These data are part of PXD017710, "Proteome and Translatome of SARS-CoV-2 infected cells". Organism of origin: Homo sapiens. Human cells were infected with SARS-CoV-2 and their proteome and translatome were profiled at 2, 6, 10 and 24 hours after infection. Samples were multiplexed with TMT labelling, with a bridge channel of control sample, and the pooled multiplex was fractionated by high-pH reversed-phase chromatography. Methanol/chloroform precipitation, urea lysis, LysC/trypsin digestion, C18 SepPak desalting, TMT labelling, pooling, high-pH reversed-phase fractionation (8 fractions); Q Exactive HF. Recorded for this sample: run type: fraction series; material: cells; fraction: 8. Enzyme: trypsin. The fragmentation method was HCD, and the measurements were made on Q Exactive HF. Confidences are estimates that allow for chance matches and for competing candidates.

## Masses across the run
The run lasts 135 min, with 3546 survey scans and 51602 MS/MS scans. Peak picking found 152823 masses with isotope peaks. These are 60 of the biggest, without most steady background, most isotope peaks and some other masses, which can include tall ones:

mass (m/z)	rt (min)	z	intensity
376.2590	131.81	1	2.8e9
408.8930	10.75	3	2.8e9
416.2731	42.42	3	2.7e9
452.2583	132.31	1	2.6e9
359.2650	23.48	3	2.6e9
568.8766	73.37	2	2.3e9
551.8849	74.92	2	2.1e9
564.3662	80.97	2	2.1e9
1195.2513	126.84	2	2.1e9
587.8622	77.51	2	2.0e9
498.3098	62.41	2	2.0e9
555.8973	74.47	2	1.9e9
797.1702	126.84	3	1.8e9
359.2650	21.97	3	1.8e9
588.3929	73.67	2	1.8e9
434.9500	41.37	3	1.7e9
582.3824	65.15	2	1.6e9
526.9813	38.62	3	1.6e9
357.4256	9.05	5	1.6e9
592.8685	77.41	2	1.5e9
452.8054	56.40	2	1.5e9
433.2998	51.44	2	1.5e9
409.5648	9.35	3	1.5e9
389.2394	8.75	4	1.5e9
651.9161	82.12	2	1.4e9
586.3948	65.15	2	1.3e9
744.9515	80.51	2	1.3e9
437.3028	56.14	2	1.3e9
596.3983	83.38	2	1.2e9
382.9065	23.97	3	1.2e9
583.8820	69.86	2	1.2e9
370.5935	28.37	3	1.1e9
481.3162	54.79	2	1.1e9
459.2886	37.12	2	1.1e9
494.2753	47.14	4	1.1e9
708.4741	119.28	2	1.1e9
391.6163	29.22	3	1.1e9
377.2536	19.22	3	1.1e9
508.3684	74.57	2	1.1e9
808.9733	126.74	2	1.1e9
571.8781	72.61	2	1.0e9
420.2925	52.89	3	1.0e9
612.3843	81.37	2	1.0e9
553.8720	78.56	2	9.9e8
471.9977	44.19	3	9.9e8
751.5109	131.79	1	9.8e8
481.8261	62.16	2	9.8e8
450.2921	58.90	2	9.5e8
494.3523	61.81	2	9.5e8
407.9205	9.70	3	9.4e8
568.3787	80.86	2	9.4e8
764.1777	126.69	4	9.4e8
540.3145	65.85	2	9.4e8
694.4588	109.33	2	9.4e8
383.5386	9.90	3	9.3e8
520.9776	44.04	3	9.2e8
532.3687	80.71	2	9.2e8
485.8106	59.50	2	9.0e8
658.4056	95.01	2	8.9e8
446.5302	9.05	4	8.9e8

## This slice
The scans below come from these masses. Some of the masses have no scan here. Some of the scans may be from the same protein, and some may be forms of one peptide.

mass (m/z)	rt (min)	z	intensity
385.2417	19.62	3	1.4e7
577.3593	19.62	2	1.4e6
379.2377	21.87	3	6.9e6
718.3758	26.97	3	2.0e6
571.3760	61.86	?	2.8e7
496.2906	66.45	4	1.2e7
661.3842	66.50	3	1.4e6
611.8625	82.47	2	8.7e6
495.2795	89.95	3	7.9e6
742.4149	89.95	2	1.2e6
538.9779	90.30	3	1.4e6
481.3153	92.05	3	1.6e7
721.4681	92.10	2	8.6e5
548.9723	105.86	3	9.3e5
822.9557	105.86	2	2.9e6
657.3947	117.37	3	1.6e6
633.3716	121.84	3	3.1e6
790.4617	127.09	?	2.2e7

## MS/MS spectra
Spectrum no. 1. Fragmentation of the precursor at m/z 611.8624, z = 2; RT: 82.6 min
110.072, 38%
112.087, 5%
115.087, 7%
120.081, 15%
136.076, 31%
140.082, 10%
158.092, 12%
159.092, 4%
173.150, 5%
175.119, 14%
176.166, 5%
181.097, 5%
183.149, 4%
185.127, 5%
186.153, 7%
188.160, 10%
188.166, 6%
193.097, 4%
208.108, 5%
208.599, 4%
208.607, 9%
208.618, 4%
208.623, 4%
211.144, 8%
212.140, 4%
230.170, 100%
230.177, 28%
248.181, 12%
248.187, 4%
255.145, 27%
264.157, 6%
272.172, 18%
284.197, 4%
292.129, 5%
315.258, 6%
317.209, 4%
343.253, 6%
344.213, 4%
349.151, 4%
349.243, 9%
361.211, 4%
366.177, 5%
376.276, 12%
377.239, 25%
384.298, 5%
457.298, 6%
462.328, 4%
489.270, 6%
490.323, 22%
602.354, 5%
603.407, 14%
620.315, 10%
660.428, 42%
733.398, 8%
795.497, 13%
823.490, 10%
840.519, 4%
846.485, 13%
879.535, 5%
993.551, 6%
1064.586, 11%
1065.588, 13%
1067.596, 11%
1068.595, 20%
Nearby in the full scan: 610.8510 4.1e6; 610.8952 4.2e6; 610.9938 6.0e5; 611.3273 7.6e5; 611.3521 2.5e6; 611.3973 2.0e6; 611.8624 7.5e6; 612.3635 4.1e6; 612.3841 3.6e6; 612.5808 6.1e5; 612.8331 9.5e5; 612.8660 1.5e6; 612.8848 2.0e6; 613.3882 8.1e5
What each peak is:
230.170  tag ion
660.428  b4
136.076  immonium Y
255.145  y2-NH3
377.239  b1
490.323  b2
272.172  y2
120.081  immonium F
603.407  b3
175.119  y1
846.485  y7
795.497  a5
158.092  y1-NH3
823.490  b5
620.315  y5
349.243  a1
733.398  y6
112.087  immonium R-NH3
349.151  internal GYQ
462.328  a2
284.197  internal LLG
Potential peptides:
- (tmt)-FLLGYQPR - 99%

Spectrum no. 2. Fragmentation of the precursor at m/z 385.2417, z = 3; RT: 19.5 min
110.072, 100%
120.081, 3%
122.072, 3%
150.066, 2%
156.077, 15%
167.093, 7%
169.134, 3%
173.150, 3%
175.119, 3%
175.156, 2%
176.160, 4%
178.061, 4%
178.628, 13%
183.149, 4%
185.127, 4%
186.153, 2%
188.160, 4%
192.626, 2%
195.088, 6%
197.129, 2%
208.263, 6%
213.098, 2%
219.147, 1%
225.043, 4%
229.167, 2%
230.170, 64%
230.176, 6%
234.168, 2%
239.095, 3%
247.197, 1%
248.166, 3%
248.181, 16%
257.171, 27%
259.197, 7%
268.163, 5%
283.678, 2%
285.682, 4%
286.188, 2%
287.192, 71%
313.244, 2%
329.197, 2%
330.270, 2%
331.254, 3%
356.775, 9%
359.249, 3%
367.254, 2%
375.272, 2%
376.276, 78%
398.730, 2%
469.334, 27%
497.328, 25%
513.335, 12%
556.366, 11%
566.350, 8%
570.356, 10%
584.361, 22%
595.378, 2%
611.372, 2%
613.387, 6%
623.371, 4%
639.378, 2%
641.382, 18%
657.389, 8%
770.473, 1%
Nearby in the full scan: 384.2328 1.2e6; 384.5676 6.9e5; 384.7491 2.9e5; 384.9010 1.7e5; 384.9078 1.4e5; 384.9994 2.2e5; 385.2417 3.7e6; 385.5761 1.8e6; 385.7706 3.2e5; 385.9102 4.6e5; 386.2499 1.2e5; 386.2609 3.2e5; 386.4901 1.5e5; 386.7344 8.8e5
What each peak is:
110.072  immonium H
376.276  y1
287.192  b1
230.170  tag ion
469.334  a3
257.171  y2++
497.328  b3
584.361  b4
641.382  b5
513.335  y2
556.366  a4
570.356  y3
657.389  y4
566.350  b4-H2O
259.197  a1
167.093  internal GH-CO
195.088  internal GH
613.387  a5
623.371  b5-H2O
285.682  y3++
359.249  y1-NH3
639.378  y4-H2O
329.197  y4++
770.473  y5
Potential peptides:
- (tmt)-GPLSGHK(tmt) - 99%

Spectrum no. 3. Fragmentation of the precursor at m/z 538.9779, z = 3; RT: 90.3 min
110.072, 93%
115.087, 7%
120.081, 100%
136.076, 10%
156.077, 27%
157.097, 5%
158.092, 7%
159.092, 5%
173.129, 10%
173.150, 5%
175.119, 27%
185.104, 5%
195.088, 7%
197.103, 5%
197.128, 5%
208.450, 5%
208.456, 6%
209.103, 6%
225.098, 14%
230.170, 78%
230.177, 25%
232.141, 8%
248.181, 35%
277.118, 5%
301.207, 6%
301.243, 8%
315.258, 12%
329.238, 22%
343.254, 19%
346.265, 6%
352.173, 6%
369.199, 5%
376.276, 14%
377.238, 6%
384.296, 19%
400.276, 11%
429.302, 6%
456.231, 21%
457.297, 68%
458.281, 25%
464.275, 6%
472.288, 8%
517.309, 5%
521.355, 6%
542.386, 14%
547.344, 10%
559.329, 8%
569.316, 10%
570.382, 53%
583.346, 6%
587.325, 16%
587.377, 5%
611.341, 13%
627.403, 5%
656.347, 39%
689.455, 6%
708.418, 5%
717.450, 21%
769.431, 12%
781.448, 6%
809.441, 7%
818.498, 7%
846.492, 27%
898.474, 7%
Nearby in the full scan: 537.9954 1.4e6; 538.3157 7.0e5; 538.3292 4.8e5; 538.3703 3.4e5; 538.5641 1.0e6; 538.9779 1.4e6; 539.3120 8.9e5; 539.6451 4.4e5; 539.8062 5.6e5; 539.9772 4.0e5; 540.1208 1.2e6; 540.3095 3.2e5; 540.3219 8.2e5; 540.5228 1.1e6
What each peak is:
120.081  immonium F
110.072  immonium H
230.170  tag ion
457.297  b2
570.382  b3
656.347  y6
175.119  y1
846.492  b5
329.238  b1
456.231  y4
717.450  b4
542.386  a3
225.098  internal SH
769.431  y7
569.316  y5
301.243  a1
232.141  y2
195.088  internal HG
818.498  a5
898.474  y8
158.092  y1-NH3
352.173  y3-NH3
429.302  a2
689.455  a4
369.199  y3
197.103  internal SH-CO
185.104  y3++
277.118  internal FE
Potential peptides:
- (tmt)-VQLFEISLSHGR - 99%

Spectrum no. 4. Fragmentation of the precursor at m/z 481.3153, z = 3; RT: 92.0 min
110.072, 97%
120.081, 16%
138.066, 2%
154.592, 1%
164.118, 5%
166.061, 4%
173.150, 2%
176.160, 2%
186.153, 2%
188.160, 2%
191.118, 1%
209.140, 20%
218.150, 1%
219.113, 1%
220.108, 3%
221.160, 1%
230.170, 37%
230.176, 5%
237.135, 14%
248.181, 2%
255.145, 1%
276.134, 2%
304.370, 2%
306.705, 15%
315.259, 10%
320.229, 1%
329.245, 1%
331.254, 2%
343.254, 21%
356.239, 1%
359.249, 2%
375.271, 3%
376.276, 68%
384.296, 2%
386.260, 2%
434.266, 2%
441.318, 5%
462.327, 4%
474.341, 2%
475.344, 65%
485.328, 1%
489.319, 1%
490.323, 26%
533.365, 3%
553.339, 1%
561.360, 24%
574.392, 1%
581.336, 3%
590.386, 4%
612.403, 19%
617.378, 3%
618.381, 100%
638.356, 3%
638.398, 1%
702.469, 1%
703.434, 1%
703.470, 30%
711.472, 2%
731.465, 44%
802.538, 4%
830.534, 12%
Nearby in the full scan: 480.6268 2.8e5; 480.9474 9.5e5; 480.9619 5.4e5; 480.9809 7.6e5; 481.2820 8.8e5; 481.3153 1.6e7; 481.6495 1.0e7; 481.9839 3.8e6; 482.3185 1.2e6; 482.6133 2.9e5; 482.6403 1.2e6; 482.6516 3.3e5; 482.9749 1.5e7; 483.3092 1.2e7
What each peak is:
618.381  b4
110.072  immonium H
376.276  y1
475.344  y2
731.465  b5
230.170  tag ion
703.470  a5
490.323  b2
561.360  b3
343.254  b1
209.140  internal VH-CO
612.403  y3
120.081  immonium F
306.705  y3++
237.135  internal VH
830.534  b6
315.259  a1
590.386  a4
462.327  a2
802.538  a6
533.365  a3
711.472  y4
276.134  internal FAG
359.249  y1-NH3
219.113  internal FA
191.118  internal FA-CO
356.239  y4++
Potential peptides:
- (tmt)-LFAGLVHVK(tmt) - 99%

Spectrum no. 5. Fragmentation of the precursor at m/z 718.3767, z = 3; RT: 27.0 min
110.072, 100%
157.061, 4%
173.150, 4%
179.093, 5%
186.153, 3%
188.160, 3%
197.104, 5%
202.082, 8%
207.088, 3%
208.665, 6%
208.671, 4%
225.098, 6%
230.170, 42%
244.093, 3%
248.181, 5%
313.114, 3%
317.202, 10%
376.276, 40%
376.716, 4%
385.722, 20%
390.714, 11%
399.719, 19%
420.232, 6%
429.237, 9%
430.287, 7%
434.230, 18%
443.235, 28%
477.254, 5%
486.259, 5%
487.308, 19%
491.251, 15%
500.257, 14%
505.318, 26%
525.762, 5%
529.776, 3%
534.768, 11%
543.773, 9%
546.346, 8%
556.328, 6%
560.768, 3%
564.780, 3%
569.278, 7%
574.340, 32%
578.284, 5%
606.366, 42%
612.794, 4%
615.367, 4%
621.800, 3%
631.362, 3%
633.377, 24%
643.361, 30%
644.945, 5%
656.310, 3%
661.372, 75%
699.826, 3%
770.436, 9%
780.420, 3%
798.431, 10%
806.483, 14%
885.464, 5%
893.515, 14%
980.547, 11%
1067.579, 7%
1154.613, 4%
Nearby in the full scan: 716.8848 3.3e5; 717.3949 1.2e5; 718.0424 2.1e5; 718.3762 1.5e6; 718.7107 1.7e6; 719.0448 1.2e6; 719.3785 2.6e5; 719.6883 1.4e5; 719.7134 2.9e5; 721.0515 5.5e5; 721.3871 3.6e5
What each peak is:
110.072  immonium H
661.372  b5
606.366  y3
230.170  tag ion
376.276  y1
574.340  b4
643.361  b5-H2O
443.235  b7++
505.318  y2
633.377  a5
487.308  b3
399.719  b6++
434.230  b7-H2O++
491.251  b8-H2O++
806.483  y5
893.515  y6
500.257  b8++
980.547  y7
534.768  b9-H2O++
390.714  b6-H2O++
317.202  b1
798.431  b6
543.773  b9++
770.436  a6
202.082  internal SN
546.346  a4
430.287  b2
1067.579  y8
225.098  internal SH
556.328  b4-H2O
578.284  b10-H2O++
197.104  internal SH-CO
885.464  b7
1154.613  y9
621.800  b11-H2O++
207.088  internal SH-H2O
780.420  b6-H2O
Potential peptides:
- (tmt)-SLGSSHSNSSSSSLTEK(tmt) - 99%

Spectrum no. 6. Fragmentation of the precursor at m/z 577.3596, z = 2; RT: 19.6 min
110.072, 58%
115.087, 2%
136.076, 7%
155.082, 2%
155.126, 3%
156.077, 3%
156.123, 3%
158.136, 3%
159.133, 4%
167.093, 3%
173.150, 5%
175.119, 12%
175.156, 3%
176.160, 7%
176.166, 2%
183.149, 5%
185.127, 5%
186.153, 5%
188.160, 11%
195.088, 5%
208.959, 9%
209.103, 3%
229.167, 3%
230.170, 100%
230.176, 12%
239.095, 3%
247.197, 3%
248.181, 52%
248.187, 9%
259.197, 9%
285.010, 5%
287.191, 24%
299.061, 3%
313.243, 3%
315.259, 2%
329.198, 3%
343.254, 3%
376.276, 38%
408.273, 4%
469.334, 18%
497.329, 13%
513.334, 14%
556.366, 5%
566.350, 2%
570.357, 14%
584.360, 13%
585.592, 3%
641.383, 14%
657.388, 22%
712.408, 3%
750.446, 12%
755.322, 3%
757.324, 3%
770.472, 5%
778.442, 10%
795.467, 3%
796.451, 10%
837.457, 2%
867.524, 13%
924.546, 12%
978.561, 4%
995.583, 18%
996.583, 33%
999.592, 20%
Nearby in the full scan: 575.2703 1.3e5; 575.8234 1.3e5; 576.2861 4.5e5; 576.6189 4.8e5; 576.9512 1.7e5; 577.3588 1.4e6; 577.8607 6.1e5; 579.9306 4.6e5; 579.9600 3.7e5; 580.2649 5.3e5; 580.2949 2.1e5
The same neutral mass as scan 2, in a different charge state and at about the same time. Shared peaks include scan 2's b4, b5, y1, y2, y3, y4, y4++ and y5.
What each peak is:
230.170  tag ion
110.072  immonium H
376.276  y1
287.191  b1
657.388  y4
469.334  a3
641.383  b5
570.357  y3
513.334  y2
584.360  b4
497.329  b3
867.524  y6
750.446  a6
778.442  b6
259.197  a1
556.366  a4
770.472  y5
329.198  y4++
566.350  b4-H2O
Potential peptides:
- (tmt)-GPLSGHK(tmt) - 99%

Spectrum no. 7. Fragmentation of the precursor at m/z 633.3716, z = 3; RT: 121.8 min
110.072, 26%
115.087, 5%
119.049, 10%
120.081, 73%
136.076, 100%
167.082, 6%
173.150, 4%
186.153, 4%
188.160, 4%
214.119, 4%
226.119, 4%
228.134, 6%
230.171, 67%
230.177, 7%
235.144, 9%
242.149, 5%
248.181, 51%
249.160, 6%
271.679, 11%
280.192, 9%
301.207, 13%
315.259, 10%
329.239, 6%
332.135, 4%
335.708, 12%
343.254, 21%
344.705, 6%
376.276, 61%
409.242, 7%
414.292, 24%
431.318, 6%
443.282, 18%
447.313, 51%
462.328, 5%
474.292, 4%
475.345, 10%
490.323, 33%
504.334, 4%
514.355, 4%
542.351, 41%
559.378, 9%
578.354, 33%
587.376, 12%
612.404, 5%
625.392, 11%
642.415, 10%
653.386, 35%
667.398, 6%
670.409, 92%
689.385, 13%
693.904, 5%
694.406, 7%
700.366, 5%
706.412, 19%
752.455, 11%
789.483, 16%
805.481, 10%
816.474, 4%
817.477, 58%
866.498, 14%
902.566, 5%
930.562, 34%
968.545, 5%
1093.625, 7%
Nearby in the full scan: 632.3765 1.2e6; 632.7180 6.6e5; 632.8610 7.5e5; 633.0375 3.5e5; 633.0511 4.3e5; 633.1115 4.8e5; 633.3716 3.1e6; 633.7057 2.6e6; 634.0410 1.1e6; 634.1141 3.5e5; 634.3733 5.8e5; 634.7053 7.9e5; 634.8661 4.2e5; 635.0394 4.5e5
What each peak is:
136.076  immonium Y
670.409  b4
120.081  immonium F
230.171  tag ion
376.276  y1
817.477  b5
447.313  y2
542.351  b3
653.386  b4-NH3
930.562  b6
578.354  y3
414.292  b2
706.412  y4
789.483  a5
301.207  b1
689.385  y4-NH3
805.481  y5
642.415  a4
1093.625  b7
228.134  internal VQ
902.566  a6
242.149  internal LQ
968.545  y6
514.355  a3
Potential peptides:
- (tmt)-ALQQFLYVQMAK(tmt) - 99%

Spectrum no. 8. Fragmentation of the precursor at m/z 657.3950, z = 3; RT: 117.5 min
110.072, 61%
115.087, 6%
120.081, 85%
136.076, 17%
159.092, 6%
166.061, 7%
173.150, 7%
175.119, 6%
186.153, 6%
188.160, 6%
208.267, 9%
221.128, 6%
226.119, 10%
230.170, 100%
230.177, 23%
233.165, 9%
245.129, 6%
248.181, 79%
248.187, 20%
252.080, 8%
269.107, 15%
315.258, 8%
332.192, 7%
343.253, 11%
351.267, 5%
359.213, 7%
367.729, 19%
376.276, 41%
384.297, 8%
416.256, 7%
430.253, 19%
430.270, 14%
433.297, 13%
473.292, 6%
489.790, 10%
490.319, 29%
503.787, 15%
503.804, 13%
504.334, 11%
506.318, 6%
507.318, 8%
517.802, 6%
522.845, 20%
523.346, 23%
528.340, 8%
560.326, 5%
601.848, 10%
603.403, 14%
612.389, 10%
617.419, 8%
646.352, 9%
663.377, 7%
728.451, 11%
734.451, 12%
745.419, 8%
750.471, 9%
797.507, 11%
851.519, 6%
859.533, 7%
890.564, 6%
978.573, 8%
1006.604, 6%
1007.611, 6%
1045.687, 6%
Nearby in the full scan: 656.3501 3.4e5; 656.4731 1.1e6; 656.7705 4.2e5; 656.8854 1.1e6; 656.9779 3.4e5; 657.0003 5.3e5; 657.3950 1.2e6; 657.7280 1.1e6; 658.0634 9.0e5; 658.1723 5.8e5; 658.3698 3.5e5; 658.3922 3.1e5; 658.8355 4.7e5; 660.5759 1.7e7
What each peak is:
230.170  tag ion
120.081  immonium F
376.276  y1
490.319  y2
430.253  b5++
136.076  immonium Y
503.787  b6++
603.403  y3
601.848  b8-H2O++
646.352  b3-NH3
750.471  y4
745.419  b4-NH3
332.192  b3++
663.377  b3
473.292  y2-NH3
851.519  y5
560.326  b7++
Potential peptides:
- (tmt)-RYNVPFLTFINK(tmt) - 99%

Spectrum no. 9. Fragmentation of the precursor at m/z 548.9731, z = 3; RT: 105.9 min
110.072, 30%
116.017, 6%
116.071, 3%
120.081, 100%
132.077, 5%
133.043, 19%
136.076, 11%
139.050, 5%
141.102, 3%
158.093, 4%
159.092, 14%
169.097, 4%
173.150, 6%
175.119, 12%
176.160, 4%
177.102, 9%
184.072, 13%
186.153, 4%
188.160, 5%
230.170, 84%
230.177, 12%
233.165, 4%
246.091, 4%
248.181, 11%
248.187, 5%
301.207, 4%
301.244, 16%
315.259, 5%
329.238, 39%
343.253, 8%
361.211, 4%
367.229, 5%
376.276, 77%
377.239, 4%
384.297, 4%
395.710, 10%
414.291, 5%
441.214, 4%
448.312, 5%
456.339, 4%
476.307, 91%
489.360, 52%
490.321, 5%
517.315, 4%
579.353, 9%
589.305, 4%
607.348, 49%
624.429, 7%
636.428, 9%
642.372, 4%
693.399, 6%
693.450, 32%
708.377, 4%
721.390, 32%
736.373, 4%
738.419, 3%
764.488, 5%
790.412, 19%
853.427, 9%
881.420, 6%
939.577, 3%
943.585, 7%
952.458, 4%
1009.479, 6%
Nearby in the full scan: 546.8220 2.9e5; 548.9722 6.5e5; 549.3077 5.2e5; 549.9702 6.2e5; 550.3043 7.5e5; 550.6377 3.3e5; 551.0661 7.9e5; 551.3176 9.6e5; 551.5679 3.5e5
What each peak is:
120.081  immonium F
476.307  b2
230.170  tag ion
376.276  y1
489.360  y2
607.348  b3
329.238  b1
693.450  y4
721.390  b4
133.043  immonium C(cam)
301.244  a1
579.353  a3
636.428  y3
853.427  a5
1009.479  b7
881.420  b5
693.399  a4
448.312  a2
764.488  y5
952.458  b6
246.091  internal MN
Potential peptides:
- (tmt)-VFMNC(cam)AGFLK(tmt) - 99%

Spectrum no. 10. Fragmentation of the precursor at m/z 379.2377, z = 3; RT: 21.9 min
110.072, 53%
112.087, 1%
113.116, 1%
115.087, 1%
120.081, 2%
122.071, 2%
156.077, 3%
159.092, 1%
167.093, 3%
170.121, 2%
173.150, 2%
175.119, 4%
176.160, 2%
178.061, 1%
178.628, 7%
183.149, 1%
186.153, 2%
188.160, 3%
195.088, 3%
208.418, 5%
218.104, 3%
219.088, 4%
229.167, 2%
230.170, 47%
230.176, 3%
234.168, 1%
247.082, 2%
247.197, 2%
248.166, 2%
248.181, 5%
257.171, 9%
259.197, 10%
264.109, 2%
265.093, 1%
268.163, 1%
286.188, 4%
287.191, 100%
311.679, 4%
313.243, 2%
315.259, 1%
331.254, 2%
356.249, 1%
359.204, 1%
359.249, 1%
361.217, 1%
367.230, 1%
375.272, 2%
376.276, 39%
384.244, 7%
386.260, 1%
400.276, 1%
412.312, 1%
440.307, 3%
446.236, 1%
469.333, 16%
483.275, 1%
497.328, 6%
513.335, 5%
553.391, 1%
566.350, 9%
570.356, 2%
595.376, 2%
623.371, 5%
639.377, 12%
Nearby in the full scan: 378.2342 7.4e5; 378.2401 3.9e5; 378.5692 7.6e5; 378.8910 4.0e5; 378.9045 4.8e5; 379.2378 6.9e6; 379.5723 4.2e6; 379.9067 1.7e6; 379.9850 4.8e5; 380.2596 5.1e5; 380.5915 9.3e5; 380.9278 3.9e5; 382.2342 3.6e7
Compared with scan 2, this peptide measures about 18.01 Da lighter. The peaks in common include that scan's b1, b3, y1, y2, y2++ and y3. Moved by the same mass: scan 2's b4 to 566.350, b5 to 623.371, y4 to 639.377.
What each peak is:
287.191  b1
110.072  immonium H
230.170  tag ion
376.276  y1
469.333  a3
639.377  y4
259.197  a1
257.171  y2++
566.350  b4
384.244  b2
497.328  b3
623.371  b5
513.335  y2
311.679  y4-NH3++
195.088  internal GH
167.093  internal GH-CO
595.376  a5
264.109  internal S(-h2o)GH
570.356  y3
359.249  y1-NH3
356.249  a2
Potential peptides:
- (tmt)-GPLS(-h2o)GHK(tmt) - 90%

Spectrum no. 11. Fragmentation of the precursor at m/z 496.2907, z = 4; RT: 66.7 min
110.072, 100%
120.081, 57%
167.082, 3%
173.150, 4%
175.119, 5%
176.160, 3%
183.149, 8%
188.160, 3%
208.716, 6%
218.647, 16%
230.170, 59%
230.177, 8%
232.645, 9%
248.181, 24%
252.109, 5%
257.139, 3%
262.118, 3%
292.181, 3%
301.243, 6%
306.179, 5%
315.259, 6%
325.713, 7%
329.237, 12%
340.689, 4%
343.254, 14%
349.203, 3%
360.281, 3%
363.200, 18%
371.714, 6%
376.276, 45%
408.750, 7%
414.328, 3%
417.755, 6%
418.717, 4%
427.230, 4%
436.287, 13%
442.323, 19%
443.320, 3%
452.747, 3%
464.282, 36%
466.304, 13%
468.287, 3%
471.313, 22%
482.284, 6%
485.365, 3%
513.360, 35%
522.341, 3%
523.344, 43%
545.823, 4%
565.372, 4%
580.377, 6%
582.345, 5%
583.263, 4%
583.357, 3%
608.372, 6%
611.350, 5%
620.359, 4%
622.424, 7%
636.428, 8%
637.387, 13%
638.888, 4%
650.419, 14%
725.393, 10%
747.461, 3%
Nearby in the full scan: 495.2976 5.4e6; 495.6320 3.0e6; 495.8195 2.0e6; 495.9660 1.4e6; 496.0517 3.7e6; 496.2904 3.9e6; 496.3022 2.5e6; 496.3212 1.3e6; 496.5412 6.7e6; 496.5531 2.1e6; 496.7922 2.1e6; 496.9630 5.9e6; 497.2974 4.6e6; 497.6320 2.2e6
What each peak is:
110.072  immonium H
230.170  tag ion
120.081  immonium F
376.276  y1
523.344  y2
513.360  b3
442.323  b2
650.419  b4
637.387  y3
329.237  b1
408.750  b6-H2O++
325.713  b4++
622.424  a4
417.755  b6++
482.284  b7-H2O++
301.243  a1
252.109  internal HN
620.359  y3-NH3
583.263  internal PSFHN
262.118  internal NF
485.365  a3
414.328  a2
Potential peptides:
- (tmt)-VIAHPSFHNINFK(tmt) - 99%

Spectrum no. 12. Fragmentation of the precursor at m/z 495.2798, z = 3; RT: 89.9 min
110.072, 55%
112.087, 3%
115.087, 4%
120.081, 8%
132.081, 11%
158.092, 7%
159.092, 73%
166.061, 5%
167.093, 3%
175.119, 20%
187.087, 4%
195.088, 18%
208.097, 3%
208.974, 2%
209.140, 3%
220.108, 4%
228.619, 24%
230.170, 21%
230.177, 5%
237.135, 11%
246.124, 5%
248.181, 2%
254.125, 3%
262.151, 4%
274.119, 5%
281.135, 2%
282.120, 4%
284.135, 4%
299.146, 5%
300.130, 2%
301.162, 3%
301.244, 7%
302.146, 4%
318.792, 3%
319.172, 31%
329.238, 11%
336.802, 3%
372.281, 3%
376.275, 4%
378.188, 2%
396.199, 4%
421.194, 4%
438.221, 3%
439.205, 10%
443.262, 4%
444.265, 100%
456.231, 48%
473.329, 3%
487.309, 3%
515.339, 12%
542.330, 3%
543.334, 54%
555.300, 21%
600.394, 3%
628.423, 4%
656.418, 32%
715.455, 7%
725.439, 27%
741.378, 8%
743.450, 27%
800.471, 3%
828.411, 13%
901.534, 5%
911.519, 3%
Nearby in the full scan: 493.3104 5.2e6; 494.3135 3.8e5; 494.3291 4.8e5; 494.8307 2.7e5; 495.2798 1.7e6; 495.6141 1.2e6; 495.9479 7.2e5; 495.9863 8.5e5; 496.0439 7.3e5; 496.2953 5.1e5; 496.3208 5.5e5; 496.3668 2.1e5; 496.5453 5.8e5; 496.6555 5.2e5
What each peak is:
444.265  b2
159.092  immonium W
110.072  immonium H
543.334  b3
456.231  y4
656.418  b4
319.172  y3
743.450  b5
725.439  b5-H2O
228.619  y4++
555.300  y5
230.170  tag ion
175.119  y1
195.088  internal HG
828.411  y7
515.339  a3
329.238  b1
237.135  internal VH
439.205  y4-NH3
741.378  y6
715.455  a5
158.092  y1-NH3
301.244  a1
246.124  internal SW-CO
274.119  internal SW
302.146  y3-NH3
628.423  a4
282.120  internal HGS
262.151  y2
220.108  y4-NH3++
438.221  y4-H2O
112.087  immonium R-NH3
209.140  internal VH-CO
911.519  b6-H2O
167.093  internal HG-CO
301.162  y3-H2O
Potential peptides:
- (tmt)-VDVLSWVHGSR - 99%

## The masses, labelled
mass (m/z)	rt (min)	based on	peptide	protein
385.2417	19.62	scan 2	(tmt)-GPLSGHK(tmt)	GFM1
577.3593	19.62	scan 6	(tmt)-GPLSGHK(tmt)	GFM1
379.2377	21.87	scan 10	(tmt)-GPLS(-h2o)GHK(tmt)	GFM1
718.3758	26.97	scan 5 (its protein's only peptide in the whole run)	(tmt)-SLGSSHSNSSSSSLTEK(tmt)	FAM76B (rests on one peptide)
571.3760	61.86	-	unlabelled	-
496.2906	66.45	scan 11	(tmt)-VIAHPSFHNINFK(tmt)	SUPT6H
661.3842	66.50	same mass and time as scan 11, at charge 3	(tmt)-VIAHPSFHNINFK(tmt)	SUPT6H
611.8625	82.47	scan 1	(tmt)-FLLGYQPR	SUPT6H
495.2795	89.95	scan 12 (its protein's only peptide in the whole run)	(tmt)-VDVLSWVHGSR	GGT7 (rests on one peptide)
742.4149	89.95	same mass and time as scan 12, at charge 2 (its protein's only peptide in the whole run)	(tmt)-VDVLSWVHGSR	GGT7 (rests on one peptide)
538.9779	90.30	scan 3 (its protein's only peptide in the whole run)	(tmt)-VQLFEISLSHGR	ARRDC1 (rests on one peptide)
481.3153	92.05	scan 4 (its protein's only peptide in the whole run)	(tmt)-LFAGLVHVK(tmt)	CRYL1 (rests on one peptide)
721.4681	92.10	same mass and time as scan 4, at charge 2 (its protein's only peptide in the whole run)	(tmt)-LFAGLVHVK(tmt)	CRYL1 (rests on one peptide)
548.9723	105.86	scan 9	(tmt)-VFMNC(cam)AGFLK(tmt)	SUPT6H
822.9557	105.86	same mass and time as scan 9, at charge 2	(tmt)-VFMNC(cam)AGFLK(tmt)	SUPT6H
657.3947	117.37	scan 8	(tmt)-RYNVPFLTFINK(tmt)	GFM1
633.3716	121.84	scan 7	(tmt)-ALQQFLYVQMAK(tmt)	SUPT6H
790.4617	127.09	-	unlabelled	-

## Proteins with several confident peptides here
- Scans 1, 7, 9 and 11: 4 peptides of Transcription elongation factor SPT6 (SUPT6H, Q7KZ85). These scans cover residues 716-727, 1027-1036, 1329-1341 and 1472-1479 of its 1726 residues.
- Scans 2, 6, 8 and 10: 2 peptides of Elongation factor G, mitochondrial (GFM1, Q96RP9). These scans cover residues 164-175 and 597-603 of its 751 residues.